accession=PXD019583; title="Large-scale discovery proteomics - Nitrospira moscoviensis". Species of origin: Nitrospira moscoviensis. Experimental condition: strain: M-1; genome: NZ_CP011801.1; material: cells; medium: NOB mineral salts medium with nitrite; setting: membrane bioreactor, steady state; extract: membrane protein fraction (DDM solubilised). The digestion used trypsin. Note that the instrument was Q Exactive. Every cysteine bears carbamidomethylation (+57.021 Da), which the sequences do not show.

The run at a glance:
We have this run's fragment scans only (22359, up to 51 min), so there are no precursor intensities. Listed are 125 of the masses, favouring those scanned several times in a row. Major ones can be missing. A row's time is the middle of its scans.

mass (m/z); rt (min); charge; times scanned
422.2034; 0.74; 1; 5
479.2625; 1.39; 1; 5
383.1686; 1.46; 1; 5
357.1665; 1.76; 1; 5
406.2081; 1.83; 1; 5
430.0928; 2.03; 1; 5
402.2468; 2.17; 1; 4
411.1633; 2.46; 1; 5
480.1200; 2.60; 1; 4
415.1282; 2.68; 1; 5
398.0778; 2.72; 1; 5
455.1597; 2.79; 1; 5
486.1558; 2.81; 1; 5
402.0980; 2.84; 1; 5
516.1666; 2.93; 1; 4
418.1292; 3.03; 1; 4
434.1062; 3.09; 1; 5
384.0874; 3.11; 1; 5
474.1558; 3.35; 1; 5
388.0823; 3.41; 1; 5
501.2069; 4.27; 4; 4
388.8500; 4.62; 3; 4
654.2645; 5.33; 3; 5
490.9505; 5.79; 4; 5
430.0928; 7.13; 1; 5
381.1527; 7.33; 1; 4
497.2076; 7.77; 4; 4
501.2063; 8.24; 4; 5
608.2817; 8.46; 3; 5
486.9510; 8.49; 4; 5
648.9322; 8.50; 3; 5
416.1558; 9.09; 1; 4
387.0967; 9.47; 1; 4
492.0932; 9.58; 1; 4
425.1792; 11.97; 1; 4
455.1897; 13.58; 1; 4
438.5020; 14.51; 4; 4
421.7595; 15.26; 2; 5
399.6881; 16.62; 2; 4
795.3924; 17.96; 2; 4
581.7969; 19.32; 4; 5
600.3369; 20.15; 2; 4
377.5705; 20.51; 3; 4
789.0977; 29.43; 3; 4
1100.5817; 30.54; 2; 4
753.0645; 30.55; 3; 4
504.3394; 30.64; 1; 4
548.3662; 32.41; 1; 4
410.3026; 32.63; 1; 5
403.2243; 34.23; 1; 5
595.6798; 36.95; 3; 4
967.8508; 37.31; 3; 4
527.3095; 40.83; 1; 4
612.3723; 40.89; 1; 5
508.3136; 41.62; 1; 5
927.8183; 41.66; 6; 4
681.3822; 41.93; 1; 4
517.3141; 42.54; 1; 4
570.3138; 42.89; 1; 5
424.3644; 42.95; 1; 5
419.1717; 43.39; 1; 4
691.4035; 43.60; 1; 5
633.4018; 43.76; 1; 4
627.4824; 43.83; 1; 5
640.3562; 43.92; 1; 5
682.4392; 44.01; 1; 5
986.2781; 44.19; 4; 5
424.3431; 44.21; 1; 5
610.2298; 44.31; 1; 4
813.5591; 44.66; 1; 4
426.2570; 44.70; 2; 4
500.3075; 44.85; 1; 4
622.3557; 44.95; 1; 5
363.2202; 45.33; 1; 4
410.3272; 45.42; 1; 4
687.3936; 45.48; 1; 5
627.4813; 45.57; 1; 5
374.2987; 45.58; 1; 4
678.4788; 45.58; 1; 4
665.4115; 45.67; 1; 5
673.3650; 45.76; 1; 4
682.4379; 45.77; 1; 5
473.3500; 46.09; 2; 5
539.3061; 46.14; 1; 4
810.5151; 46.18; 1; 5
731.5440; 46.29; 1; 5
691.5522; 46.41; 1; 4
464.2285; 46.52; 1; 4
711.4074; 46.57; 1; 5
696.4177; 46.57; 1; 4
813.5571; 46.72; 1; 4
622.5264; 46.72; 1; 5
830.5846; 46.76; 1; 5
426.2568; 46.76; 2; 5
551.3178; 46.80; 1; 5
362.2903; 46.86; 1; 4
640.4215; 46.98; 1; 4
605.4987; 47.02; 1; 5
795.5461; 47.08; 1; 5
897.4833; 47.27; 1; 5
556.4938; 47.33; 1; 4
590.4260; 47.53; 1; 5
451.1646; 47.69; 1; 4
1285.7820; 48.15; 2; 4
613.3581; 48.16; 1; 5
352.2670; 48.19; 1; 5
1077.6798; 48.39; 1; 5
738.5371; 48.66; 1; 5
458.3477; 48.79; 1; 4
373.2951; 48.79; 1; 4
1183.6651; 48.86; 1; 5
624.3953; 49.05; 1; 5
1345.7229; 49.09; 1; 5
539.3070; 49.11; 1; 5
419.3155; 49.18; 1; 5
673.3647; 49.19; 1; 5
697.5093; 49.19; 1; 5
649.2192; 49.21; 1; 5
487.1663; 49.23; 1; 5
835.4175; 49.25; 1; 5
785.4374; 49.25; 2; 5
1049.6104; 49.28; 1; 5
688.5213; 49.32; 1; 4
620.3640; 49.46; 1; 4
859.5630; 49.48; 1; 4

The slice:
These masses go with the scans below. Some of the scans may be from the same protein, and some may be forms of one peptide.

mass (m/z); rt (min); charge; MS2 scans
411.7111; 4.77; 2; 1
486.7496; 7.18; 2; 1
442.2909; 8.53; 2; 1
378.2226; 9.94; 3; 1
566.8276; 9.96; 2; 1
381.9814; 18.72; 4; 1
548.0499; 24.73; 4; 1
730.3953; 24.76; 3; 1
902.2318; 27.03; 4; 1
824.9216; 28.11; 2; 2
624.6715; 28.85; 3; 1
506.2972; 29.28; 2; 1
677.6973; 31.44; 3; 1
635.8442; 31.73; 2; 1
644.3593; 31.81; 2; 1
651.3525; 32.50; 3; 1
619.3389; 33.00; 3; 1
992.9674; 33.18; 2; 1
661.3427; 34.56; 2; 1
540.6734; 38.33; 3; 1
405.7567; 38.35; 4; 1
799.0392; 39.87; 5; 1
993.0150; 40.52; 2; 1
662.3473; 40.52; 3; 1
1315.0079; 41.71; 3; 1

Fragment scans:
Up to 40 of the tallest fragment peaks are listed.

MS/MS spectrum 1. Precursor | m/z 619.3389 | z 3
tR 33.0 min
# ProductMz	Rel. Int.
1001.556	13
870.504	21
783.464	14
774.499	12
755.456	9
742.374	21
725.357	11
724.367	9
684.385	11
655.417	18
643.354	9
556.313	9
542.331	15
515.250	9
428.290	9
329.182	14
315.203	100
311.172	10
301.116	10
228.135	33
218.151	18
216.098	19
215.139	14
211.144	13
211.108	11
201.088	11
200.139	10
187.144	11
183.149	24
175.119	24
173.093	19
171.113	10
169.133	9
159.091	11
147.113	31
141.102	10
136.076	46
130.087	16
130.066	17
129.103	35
Suggested sequence: VQTLDNALMSQLNIPAK
Estimated probability: 99%
Other contenders: none close
Ion assignments: 147.11 y1; 218.15 y2; 315.20 y3; 428.29 y4; 542.33 y5; 655.42 y6; 870.50 y8; 1001.56 y9; 228.14 b2; 329.18 b3; 742.37 b7; 129.10 y1-H2O; 130.09 y1-NH3; 211.11 b2-NH3; 311.17 b3-H2O; 724.37 b7-H2O; 725.36 b7-NH3; 200.14 a2; 183.15 int(IP-CO); 187.14 int(TL-CO); 211.14 int(IP); 215.14 int(TL); 216.10 int(SQ); 301.12 int(DNA)

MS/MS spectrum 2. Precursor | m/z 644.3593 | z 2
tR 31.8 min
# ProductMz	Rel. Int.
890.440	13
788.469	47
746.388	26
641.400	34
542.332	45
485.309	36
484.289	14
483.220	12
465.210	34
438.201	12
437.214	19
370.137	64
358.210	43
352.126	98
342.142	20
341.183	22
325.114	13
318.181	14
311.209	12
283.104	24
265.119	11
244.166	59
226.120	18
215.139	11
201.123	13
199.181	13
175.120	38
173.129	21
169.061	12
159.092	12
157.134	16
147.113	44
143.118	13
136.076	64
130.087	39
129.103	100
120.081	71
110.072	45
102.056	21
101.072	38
Suggested sequence: QGNSLFVAINPK
Estimated probability: 99%
Other contenders: none close
Ion assignments: 147.11 y1; 244.17 y2; 358.21 y3; 542.33 y5; 641.40 y6; 788.47 y7; 746.39 b7; 129.10 y1-H2O; 130.09 y1-NH3; 341.18 y3-NH3; 169.06 b2-NH3; 283.10 b3-NH3; 370.14 b4-NH3; 483.22 b5-NH3; 101.07 a1; 173.13 int(SL-CO); 201.12 int(SL); 318.18 int(FVA); 120.08 imm(F)

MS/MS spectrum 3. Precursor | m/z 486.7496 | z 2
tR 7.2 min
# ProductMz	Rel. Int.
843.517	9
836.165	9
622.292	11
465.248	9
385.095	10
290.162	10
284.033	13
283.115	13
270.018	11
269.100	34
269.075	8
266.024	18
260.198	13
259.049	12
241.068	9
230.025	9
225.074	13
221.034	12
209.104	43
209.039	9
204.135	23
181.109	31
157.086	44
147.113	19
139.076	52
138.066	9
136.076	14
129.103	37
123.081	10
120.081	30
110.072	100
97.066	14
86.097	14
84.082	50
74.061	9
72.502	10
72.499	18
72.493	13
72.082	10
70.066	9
Suggested sequence: HAVAENFGK
Estimated probability: 99%
Other contenders: none close
Ion assignments: 147.11 y1; 204.14 y2; 465.25 y4; 209.10 b2; 622.29 b6; 129.10 y1-H2O; 290.16 b3-H2O; 181.11 a2; 72.08 imm(V); 84.08 imm(K-NH3); 110.07 imm(H); 120.08 imm(F)

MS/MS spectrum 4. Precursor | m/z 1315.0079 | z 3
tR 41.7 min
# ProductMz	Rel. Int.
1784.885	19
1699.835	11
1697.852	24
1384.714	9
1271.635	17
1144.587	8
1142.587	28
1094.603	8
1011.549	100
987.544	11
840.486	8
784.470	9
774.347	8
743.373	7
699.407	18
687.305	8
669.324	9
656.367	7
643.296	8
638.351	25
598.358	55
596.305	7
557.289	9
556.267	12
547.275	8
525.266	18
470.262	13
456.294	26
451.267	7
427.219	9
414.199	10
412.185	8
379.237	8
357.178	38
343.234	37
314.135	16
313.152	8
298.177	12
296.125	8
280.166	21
Suggested sequence: VPNTGSTYLAYTPGFLINLGETTQFYFYSQIPIAR
Estimated probability: 40%
Other contenders: none close
Ion assignments: 456.29 y4; 784.47 y7; 1094.60 y9; 556.27 b6

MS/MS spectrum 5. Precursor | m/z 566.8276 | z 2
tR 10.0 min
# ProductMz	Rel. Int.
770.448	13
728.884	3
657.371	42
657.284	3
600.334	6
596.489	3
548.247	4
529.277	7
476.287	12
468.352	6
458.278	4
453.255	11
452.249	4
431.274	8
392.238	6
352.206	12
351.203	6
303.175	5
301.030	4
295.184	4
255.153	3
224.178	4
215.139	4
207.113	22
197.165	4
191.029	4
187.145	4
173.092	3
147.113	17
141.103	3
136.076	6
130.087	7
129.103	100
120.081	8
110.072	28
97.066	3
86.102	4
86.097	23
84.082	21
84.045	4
Suggested sequence: SFKLPEQRK
Estimated probability: 95%
Other contenders: none close
Ion assignments: 147.11 y1; 431.27 y3; 657.37 y5; 770.45 y6; 476.29 b4; 129.10 y1-H2O; 130.09 y1-NH3; 458.28 b4-H2O; 207.11 a2; 84.05 imm(E-H2O); 84.08 imm(K-NH3); 86.10 imm(L/I); 120.08 imm(F)

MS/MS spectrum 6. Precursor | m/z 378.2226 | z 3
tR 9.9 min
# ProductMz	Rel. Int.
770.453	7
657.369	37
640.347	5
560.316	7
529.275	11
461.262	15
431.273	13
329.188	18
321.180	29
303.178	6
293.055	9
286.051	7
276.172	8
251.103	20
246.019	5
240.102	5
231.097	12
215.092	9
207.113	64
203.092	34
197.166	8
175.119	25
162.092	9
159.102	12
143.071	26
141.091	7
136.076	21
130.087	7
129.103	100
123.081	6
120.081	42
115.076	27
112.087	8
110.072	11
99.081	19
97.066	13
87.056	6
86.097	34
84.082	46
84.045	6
Same neutral mass as scan 5, at another charge and at about the same time. Recurring here: scan 5's y3, y5 and y6.
Suggested sequence: SFKLPEQRK
Estimated probability: 99%
Other contenders: none close
Ion assignments: 431.27 y3; 560.32 y4; 657.37 y5; 329.19 y5²⁺; 770.45 y6; 129.10 y1-H2O; 130.09 y1-NH3; 640.35 y5-NH3; 207.11 a2; 84.05 imm(E-H2O); 84.08 imm(K-NH3); 86.10 imm(L/I); 112.09 imm(R-NH3); 120.08 imm(F)

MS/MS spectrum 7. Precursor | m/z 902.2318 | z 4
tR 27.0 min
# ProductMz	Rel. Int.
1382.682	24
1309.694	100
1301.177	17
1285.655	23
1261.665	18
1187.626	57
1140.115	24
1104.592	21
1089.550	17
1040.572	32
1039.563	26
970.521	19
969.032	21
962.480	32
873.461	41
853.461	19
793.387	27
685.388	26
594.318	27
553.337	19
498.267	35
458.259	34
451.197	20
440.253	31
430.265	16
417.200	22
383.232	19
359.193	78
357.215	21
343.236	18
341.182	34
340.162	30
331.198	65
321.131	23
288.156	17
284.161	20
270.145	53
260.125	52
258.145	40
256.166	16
Suggested sequence: TTGVVITSVEPGGQAEAAGLQRGDVIQEVNREPVK as its M+1 isotope
Estimated probability: 90%
Other contenders: none close
Ion assignments: 343.24 y3; 970.52 y8; 969.03 y17²⁺; 1104.59 y20²⁺; 1140.12 y21²⁺; 1309.69 y25²⁺; 873.46 y25³⁺; 260.13 b3; 359.19 b4; 458.26 b5; 1301.18 y25-NH3²⁺; 341.18 b4-H2O; 440.25 b5-H2O; 553.34 b6-H2O; 331.20 a4; 430.27 a5; 256.17 int(GVV); 258.15 int(TGV); 270.15 int(TSV-H2O); 288.16 int(TSV); 340.16 int(PGGQ); 357.22 int(TGVV); 417.20 int(TSVE)

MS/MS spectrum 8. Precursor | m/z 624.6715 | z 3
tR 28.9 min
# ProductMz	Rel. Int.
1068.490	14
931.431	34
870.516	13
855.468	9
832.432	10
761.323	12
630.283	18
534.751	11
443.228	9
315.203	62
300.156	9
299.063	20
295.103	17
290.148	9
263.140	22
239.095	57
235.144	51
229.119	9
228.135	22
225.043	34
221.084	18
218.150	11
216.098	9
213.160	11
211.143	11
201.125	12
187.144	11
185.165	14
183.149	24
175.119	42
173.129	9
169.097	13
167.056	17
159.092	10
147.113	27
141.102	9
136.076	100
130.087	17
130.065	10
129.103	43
Relative to scan 1, the neutral mass is about 16.00 Da heavier. Shared peaks include that scan's b2, y1, y2 and y3.
Suggested sequence: VQTLDNALM[Oxidation]SQLNIPAK
Estimated probability: 90%
Other contenders: none close
Ion assignments: 147.11 y1; 218.15 y2; 315.20 y3; 228.14 b2; 129.10 y1-H2O; 130.09 y1-NH3; 201.13 y2-NH3; 443.23 int(SQLN)

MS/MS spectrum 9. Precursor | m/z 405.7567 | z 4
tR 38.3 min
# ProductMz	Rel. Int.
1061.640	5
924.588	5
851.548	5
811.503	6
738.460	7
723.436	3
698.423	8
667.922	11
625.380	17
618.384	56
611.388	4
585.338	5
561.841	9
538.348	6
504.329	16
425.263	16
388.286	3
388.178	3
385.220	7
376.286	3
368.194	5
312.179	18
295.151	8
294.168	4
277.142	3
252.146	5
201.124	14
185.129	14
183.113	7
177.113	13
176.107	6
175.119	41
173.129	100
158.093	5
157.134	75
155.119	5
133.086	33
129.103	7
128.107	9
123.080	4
Suggested sequence: ALTVLDRILSLIHR
Estimated probability: 99%
Other contenders: none close
Ion assignments: 175.12 y1; 312.18 y2; 425.26 y3; 538.35 y4; 625.38 y5; 738.46 y6; 851.55 y7; 504.33 y8²⁺; 561.84 y9²⁺; 618.38 y10²⁺; 667.92 y11²⁺; 185.13 b2; 158.09 y1-NH3; 294.17 y2-H2O; 295.15 y2-NH3; 157.13 a2; 173.13 int(TV-CO); 183.11 int(TV-H2O); 201.12 int(TV); 385.22 int(LDR)

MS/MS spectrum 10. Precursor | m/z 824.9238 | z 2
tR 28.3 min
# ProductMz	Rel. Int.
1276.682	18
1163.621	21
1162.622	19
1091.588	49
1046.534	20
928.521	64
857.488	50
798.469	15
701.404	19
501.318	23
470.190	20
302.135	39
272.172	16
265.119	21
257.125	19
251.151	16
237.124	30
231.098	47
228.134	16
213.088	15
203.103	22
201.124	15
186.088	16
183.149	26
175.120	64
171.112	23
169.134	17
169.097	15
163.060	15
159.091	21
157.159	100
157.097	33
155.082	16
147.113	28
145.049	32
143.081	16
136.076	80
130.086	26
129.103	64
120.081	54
Suggested sequence: TEAANAYAGVAEAALAR
Estimated probability: 99%
Other contenders: none close
Ion assignments: 175.12 y1; 501.32 y5; 701.40 y7; 857.49 y9; 928.52 y10; 1091.59 y11; 1162.62 y12; 1276.68 y13; 231.10 b2; 302.14 b3; 213.09 b2-H2O; 470.19 b5-NH3; 203.10 a2; 129.10 int(GV-CO); 143.08 int(AA); 157.10 int(GV); 171.11 int(VA); 186.09 int(AN); 228.13 int(AGV); 257.13 int(AAN); 136.08 imm(Y); 1163.62 y12 isotope

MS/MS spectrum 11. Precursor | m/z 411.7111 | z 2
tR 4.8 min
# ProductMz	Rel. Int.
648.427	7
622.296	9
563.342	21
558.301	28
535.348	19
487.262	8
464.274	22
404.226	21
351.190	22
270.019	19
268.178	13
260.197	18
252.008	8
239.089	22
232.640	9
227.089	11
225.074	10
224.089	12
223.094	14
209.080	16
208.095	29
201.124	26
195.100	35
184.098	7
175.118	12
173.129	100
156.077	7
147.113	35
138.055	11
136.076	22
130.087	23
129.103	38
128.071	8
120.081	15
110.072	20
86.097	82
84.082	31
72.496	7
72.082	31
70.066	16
Suggested sequence: SLAM[Oxidation]SAAR
Estimated probability: 90%
Other contenders: none close
Ion assignments: 175.12 y1; 404.23 y4; 622.30 y6; 201.12 b2; 487.26 y5-CH4SO; 558.30 y6-CH4SO; 173.13 a2; 86.10 imm(L/I)

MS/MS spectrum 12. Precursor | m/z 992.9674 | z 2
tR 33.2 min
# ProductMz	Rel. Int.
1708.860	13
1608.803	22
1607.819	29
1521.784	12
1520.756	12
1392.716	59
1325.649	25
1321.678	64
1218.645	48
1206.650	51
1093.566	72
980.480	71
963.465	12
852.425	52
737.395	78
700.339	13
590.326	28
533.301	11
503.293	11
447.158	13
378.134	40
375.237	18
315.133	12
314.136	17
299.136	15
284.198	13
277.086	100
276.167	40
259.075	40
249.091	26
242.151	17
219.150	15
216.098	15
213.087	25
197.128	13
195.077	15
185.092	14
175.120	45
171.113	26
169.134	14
Suggested sequence: M[Oxidation]ETSQADLLQDFSQVTR
Estimated probability: 99%
Other contenders: none close
Ion assignments: 175.12 y1; 276.17 y2; 375.24 y3; 503.29 y4; 590.33 y5; 737.40 y6; 852.43 y7; 980.48 y8; 1093.57 y9; 1206.65 y10; 1321.68 y11; 1392.72 y12; 1607.82 y14; 1708.86 y15; 277.09 b2; 378.13 b3; 963.47 y8-NH3; 213.09 b2-CH4SO; 259.08 b2-H2O; 314.14 b3-CH4SO; 447.16 b4-H2O; 249.09 a2; 216.10 int(SQ); 242.15 int(LQ); 315.13 int(QAD)

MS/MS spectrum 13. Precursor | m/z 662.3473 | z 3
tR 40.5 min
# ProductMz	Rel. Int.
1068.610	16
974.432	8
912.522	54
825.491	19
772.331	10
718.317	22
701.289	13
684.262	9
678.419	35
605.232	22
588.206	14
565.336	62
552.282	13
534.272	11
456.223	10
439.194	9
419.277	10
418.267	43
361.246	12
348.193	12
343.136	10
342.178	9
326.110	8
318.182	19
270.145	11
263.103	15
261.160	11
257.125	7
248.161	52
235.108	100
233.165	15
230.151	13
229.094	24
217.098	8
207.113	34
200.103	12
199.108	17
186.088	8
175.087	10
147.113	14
Suggested sequence: DFNNNLAQGVSFIFGITK
Estimated probability: 99%
Other contenders: none close
Ion assignments: 147.11 y1; 248.16 y2; 361.25 y3; 418.27 y4; 565.34 y5; 678.42 y6; 825.49 y7; 912.52 y8; 1068.61 y10; 263.10 b2; 605.23 b5; 718.32 b6; 974.43 b9; 230.15 y2-H2O; 588.21 b5-NH3; 701.29 b6-NH3; 772.33 b7-NH3; 235.11 a2; 186.09 int(QG); 200.10 int(AQ); 229.09 int(NN); 233.17 int(FI-CO); 257.13 int(AQG); 261.16 int(FI); 318.18 int(IFG); 342.18 int(NNL); 343.14 int(NNN); 348.19 int(SFI); 456.22 int(NNNL)

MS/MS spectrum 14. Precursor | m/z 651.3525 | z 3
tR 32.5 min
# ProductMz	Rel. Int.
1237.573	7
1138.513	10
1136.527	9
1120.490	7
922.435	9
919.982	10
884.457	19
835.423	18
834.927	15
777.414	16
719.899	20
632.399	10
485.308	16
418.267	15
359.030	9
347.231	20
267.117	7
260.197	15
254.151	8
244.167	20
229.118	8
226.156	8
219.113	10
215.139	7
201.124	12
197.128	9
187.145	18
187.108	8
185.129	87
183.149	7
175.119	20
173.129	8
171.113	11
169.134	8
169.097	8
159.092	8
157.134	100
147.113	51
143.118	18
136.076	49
Suggested sequence: unknown

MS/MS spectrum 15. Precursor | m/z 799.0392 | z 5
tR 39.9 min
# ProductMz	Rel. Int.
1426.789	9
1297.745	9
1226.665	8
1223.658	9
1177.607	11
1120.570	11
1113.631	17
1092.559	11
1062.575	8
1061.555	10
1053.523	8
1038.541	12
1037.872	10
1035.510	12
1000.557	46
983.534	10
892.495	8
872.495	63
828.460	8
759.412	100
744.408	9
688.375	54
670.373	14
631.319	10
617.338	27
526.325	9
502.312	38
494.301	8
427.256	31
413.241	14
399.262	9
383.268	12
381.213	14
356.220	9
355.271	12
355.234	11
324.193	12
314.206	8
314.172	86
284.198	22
Suggested sequence: ALELVGLLAGSSPKPADEIESMKDLEALLQLAADAQRK
Estimated probability: 90%
Other contenders: none close
Ion assignments: 502.31 y4; 617.34 y5; 688.38 y6; 759.41 y7; 872.50 y8; 1000.56 y9; 1113.63 y10; 1037.87 y29³⁺; 1061.56 y30³⁺; 1226.67 y35³⁺; 314.17 b3; 427.26 b4; 526.33 b5; 983.53 y9-NH3; 399.26 a4; 284.20 int(GLL); 355.23 int(LLQ); 356.22 int(LEL); 383.27 int(LVGL)

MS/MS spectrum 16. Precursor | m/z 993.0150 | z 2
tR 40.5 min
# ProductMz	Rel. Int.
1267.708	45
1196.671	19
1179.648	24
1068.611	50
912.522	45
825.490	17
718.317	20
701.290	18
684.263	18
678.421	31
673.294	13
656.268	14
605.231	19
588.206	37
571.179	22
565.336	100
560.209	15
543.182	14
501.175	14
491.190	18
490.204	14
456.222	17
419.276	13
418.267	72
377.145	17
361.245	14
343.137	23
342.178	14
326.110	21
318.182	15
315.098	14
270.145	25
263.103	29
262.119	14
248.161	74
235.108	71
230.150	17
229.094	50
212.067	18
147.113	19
Same neutral mass as scan 13, in a different charge state and at about the same time. Recurring here: scan 13's y2, y3, y4, y5, y6, y7, y8 and y10.
Suggested sequence: DFNNNLAQGVSFIFGITK
Estimated probability: 99%
Other contenders: none close
Ion assignments: 147.11 y1; 248.16 y2; 361.25 y3; 418.27 y4; 565.34 y5; 678.42 y6; 825.49 y7; 912.52 y8; 1068.61 y10; 1196.67 y11; 1267.71 y12; 263.10 b2; 377.15 b3; 491.19 b4; 605.23 b5; 718.32 b6; 230.15 y2-H2O; 1179.65 y11-NH3; 588.21 b5-NH3; 701.29 b6-NH3; 235.11 a2; 229.09 int(NN); 262.12 int(FN); 318.18 int(IFG); 342.18 int(NNL); 343.14 int(NNN); 456.22 int(NNNL); 490.20 int(FNNN)

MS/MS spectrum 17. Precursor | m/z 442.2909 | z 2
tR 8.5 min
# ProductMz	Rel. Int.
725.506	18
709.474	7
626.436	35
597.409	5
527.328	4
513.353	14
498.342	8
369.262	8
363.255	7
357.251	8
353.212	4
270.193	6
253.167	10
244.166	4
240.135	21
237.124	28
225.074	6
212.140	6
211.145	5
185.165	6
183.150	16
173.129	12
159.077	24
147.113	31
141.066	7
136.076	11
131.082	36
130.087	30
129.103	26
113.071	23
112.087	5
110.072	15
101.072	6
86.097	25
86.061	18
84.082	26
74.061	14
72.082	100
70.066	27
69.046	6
Suggested sequence: GTVIRPIK
Estimated probability: 99%
Other contenders: none close
Ion assignments: 147.11 y1; 357.25 y3; 513.35 y4; 626.44 y5; 725.51 y6; 363.26 y6²⁺; 159.08 b2; 527.33 b5; 129.10 y1-H2O; 130.09 y1-NH3; 141.07 b2-H2O; 240.14 b3-H2O; 131.08 a2; 183.15 int(PI-CO); 211.15 int(PI); 270.19 int(IR); 369.26 int(VIR); 70.07 imm(P); 72.08 imm(V); 74.06 imm(T); 84.08 imm(K-NH3); 86.10 imm(L/I); 112.09 imm(R-NH3)

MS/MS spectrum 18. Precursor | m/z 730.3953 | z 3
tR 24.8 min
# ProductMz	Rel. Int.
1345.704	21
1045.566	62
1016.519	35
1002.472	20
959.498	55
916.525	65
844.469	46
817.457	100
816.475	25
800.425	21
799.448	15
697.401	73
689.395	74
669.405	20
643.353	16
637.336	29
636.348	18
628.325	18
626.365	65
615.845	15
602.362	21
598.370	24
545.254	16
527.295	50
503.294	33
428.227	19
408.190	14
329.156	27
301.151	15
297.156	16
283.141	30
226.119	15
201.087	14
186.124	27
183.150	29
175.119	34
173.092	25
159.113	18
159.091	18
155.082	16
Suggested sequence: RGDVVVAFN[Deamidated]GKEVQSVSQLR
Estimated probability: 99%
Other contenders: none close
Ion assignments: 175.12 y1; 503.29 y4; 602.36 y5; 689.40 y6; 817.46 y7; 916.53 y8; 1045.57 y9; 615.85 y11²⁺; 1345.70 y12; 329.16 b3; 428.23 b4; 527.30 b5; 626.37 b6; 697.40 b7; 844.47 b8; 959.50 b9; 1016.52 b10; 637.34 b12²⁺; 799.45 y7-H2O; 800.43 y7-NH3; 628.33 b12-H2O²⁺; 598.37 a6; 669.41 a7; 816.48 a8; 186.12 int(GK); 301.15 int(N[Deamidated]GK)

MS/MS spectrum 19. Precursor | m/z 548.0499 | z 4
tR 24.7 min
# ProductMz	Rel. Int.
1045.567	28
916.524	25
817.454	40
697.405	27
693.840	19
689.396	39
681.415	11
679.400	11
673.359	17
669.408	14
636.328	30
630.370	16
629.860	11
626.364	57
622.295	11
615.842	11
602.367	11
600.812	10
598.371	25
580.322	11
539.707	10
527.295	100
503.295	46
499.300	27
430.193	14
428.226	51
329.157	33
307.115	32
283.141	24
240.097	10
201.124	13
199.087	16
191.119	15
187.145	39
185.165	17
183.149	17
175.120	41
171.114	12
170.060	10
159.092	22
Same neutral mass as scan 18, at another charge and at about the same time. Recurring here: that scan's y1, y4, y5, y6, y7, y8, y9 and y11²⁺.
Suggested sequence: RGDVVVAFN[Deamidated]GKEVQSVSQLR
Estimated probability: 98%
Other contenders: none close
Ion assignments: 175.12 y1; 503.30 y4; 602.37 y5; 689.40 y6; 817.45 y7; 916.52 y8; 1045.57 y9; 615.84 y11²⁺; 673.36 y12²⁺; 329.16 b3; 428.23 b4; 527.30 b5; 626.36 b6; 697.41 b7; 499.30 a5; 598.37 a6; 669.41 a7; 171.11 int(VA); 430.19 int(N[Deamidated]GKE)

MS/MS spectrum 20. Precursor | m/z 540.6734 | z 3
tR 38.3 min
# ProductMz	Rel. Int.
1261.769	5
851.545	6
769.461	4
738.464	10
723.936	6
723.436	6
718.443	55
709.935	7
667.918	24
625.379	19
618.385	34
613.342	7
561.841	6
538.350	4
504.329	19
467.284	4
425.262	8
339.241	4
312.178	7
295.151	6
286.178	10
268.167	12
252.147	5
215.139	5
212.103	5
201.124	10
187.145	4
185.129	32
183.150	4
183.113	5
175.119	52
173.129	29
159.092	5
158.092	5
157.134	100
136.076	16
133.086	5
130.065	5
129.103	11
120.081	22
Same neutral mass as scan 9, at another charge and at about the same time. The peaks in common include scan 9's y4, y5, y6, y7, y8²⁺, y9²⁺, y10²⁺ and y11²⁺.
Suggested sequence: ALTVLDRILSLIHR
Estimated probability: 99%
Other contenders: none close
Ion assignments: 175.12 y1; 312.18 y2; 425.26 y3; 538.35 y4; 625.38 y5; 738.46 y6; 851.55 y7; 504.33 y8²⁺; 561.84 y9²⁺; 618.39 y10²⁺; 667.92 y11²⁺; 718.44 y12²⁺; 185.13 b2; 286.18 b3; 769.46 b7; 158.09 y1-NH3; 295.15 y2-NH3; 709.94 y12-NH3²⁺; 268.17 b3-H2O; 157.13 a2; 173.13 int(TV-CO); 183.11 int(TV-H2O); 187.15 int(LT-CO); 201.12 int(TV); 215.14 int(LT)

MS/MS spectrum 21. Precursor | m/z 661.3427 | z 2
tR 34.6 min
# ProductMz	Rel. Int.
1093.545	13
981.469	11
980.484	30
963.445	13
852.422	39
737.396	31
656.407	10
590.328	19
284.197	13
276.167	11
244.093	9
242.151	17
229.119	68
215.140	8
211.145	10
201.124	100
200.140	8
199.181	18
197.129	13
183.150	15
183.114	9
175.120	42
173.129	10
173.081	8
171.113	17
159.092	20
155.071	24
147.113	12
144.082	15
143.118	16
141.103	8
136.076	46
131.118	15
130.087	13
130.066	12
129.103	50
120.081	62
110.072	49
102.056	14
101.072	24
Against scan 12, this peptide measures about 663.25 Da lighter. Shared peaks include that scan's y1, y2, y5, y6, y7 and y8.
Suggested sequence: DLLQDFSQVTR
Estimated probability: 99%
Other contenders: none close
Ion assignments: 175.12 y1; 276.17 y2; 590.33 y5; 737.40 y6; 852.42 y7; 980.48 y8; 229.12 b2; 201.12 a2; 242.15 int(LQ); 244.09 int(QD); 101.07 imm(Q); 120.08 imm(F)

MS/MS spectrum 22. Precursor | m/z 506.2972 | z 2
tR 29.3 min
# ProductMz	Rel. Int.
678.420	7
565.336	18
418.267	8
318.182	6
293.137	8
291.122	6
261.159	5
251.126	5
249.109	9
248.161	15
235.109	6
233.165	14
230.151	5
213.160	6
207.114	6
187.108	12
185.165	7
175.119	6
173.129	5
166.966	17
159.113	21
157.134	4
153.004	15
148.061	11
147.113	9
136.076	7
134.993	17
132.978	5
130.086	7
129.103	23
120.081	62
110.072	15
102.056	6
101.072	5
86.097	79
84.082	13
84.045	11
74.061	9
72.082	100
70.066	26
Against scan 16, the neutral mass is about 973.44 Da lighter. Shared peaks include scan 16's y1, y2, y4, y5 and y6.
Suggested sequence: VSFIFGITK
Estimated probability: 99%
Other contenders: none close
Ion assignments: 147.11 y1; 248.16 y2; 418.27 y4; 565.34 y5; 678.42 y6; 187.11 b2; 129.10 y1-H2O; 130.09 y1-NH3; 230.15 y2-H2O; 159.11 a2; 207.11 int(SF-CO); 233.17 int(FI-CO); 235.11 int(SF); 261.16 int(FI); 318.18 int(IFG); 72.08 imm(V); 74.06 imm(T); 84.08 imm(K-NH3); 86.10 imm(L/I); 120.08 imm(F)

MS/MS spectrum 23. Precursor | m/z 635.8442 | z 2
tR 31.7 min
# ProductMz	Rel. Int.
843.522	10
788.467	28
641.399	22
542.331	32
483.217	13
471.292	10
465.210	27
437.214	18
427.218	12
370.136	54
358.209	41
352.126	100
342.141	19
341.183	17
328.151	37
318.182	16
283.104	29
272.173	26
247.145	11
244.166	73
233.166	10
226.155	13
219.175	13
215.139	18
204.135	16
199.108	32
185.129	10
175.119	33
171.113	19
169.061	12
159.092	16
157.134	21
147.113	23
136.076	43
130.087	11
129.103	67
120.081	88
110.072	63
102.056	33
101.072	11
Against scan 2, this peptide measures about 17.03 Da lighter. The peaks in common include that scan's y1, y2, y3, y5, y6 and y7.
Suggested sequence: [Gln->pyro-Glu]-QGNSLFVAINPK
Estimated probability: 99%
Other contenders: none close
Ion assignments: 147.11 y1; 244.17 y2; 358.21 y3; 471.29 y4; 542.33 y5; 641.40 y6; 788.47 y7; 169.06 b2; 283.10 b3; 370.14 b4; 483.22 b5; 129.10 y1-H2O; 130.09 y1-NH3; 226.16 y2-H2O; 341.18 y3-NH3; 352.13 b4-H2O; 465.21 b5-H2O; 342.14 a4; 157.13 int(AI-CO); 171.11 int(VA); 185.13 int(AI); 247.15 int(FV); 318.18 int(FVA); 101.07 imm(Q); 120.08 imm(F)

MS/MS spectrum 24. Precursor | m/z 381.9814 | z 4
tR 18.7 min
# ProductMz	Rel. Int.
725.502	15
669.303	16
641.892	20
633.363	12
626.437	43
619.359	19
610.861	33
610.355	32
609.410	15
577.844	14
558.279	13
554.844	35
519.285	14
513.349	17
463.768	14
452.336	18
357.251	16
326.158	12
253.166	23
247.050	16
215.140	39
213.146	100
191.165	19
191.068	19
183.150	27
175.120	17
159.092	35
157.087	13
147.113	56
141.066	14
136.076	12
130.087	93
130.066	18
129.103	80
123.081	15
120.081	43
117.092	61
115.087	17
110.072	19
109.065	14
Compared with scan 17, this peptide measures about 641.33 Da heavier. The peaks in common include scan 17's y1, y3, y4, y5 and y6.
Suggested sequence: IEGWRGTVIRPIK
Estimated probability: 99%
Other contenders: none close
Ion assignments: 147.11 y1; 357.25 y3; 513.35 y4; 626.44 y5; 725.50 y6; 641.89 y11²⁺; 633.36 b11²⁺; 129.10 y1-H2O; 130.09 y1-NH3; 609.41 y5-NH3; 215.14 a2; 159.09 imm(W)

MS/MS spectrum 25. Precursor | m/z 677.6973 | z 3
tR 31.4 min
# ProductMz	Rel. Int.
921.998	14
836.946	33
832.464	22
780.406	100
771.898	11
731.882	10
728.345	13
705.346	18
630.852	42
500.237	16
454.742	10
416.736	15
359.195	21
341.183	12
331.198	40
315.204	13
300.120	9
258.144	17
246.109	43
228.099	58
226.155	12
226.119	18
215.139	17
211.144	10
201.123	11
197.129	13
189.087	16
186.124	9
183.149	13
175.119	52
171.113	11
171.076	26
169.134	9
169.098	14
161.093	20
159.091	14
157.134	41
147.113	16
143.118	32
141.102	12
Suggested sequence: TSGILPSDSLIDEIATSRR
Estimated probability: 90%
Other contenders: none close
Ion assignments: 175.12 y1; 832.46 y7; 416.74 y7²⁺; 630.85 y11²⁺; 731.88 y13²⁺; 780.41 y14²⁺; 836.95 y15²⁺; 922.00 y17²⁺; 189.09 b2; 246.11 b3; 359.20 b4; 771.90 y14-NH3²⁺; 171.08 b2-H2O; 228.10 b3-H2O; 341.18 b4-H2O; 161.09 a2; 331.20 a4; 143.12 int(GI-CO); 171.11 int(GI); 183.15 int(LP-CO); 201.12 int(SL); 211.14 int(LP); 258.14 int(SGI); 300.12 int(PSD); 500.24 int(PSDSL)

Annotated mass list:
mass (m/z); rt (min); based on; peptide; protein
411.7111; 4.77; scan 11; SLAM[Oxidation]SAAR; Uncharacterized protein (A0A0K2GK18)
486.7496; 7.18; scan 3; HAVAENFGK; Uncharacterized protein (A0A0K2GK18)
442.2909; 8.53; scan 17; GTVIRPIK; Putative Small-conductance mechanosensitive channel MscS (A0A0K2GEC1)
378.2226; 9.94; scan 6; SFKLPEQRK; htrA
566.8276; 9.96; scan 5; SFKLPEQRK; htrA
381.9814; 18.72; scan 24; IEGWRGTVIRPIK; Putative Small-conductance mechanosensitive channel MscS (A0A0K2GEC1)
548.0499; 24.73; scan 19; RGDVVVAFN[Deamidated]GKEVQSVSQLR; htrA
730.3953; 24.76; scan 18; RGDVVVAFN[Deamidated]GKEVQSVSQLR; htrA
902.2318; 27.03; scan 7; TTGVVITSVEPGGQAEAAGLQRGDVIQEVNREPVK as its M+1 isotope; htrA
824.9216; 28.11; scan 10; TEAANAYAGVAEAALAR; Putative Small-conductance mechanosensitive channel MscS (A0A0K2GEC1)
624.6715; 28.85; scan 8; VQTLDNALM[Oxidation]SQLNIPAK; htrA
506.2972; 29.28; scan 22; VSFIFGITK; Transporter (A0A0K2GAS0)
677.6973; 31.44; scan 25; TSGILPSDSLIDEIATSRR; Uncharacterized protein (A0A0K2GK18)
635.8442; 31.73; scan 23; [Gln->pyro-Glu]-QGNSLFVAINPK; htrA
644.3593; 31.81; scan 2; QGNSLFVAINPK; htrA
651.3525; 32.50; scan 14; unknown; -
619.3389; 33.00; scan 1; VQTLDNALMSQLNIPAK; htrA
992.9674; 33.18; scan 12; M[Oxidation]ETSQADLLQDFSQVTR; Uncharacterized protein (A0A0K2GK18)
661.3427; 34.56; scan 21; DLLQDFSQVTR; Uncharacterized protein (A0A0K2GK18)
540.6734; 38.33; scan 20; ALTVLDRILSLIHR; Uncharacterized protein (A0A0K2GK18)
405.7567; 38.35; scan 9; ALTVLDRILSLIHR; Uncharacterized protein (A0A0K2GK18)
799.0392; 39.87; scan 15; ALELVGLLAGSSPKPADEIESMKDLEALLQLAADAQRK; Uncharacterized protein (A0A0K2GK18)
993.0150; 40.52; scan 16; DFNNNLAQGVSFIFGITK; Transporter (A0A0K2GAS0)
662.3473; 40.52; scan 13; DFNNNLAQGVSFIFGITK; Transporter (A0A0K2GAS0)
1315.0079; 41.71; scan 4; VPNTGSTYLAYTPGFLINLGETTQFYFYSQIPIAR (only a guess); Transporter (A0A0K2GAS0), if the peptide is right

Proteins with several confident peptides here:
- Scans 1, 2, 5, 6, 7, 8, 18, 19 and 23: 5 peptides of Putative periplasmic serine endoprotease DegP-like (htrA, A0A0K2GGK4). These scans cover residues 305-313, 333-352, 417-468 and 493-504 of its 504 residues.
- Scans 3, 9, 11, 12, 15, 20, 21 and 25: 7 peptides of Uncharacterized protein (NITMOv2_4574, A0A0K2GK18). These scans cover residues 1-17, 35-53, 62-99, 110-123 and 190-206 of its 245 residues.
- Scans 10, 17 and 24: 3 peptides of Putative Small-conductance mechanosensitive channel MscS (NITMOv2_2519, A0A0K2GEC1). These scans cover residues 116-132 and 174-186 of its 554 residues.
- Scans 13, 16 and 22: 2 peptides of Transporter (NITMOv2_1616, A0A0K2GAS0). These scans cover residues 337-354 of its 361 residues. Scan 4 may belong here too.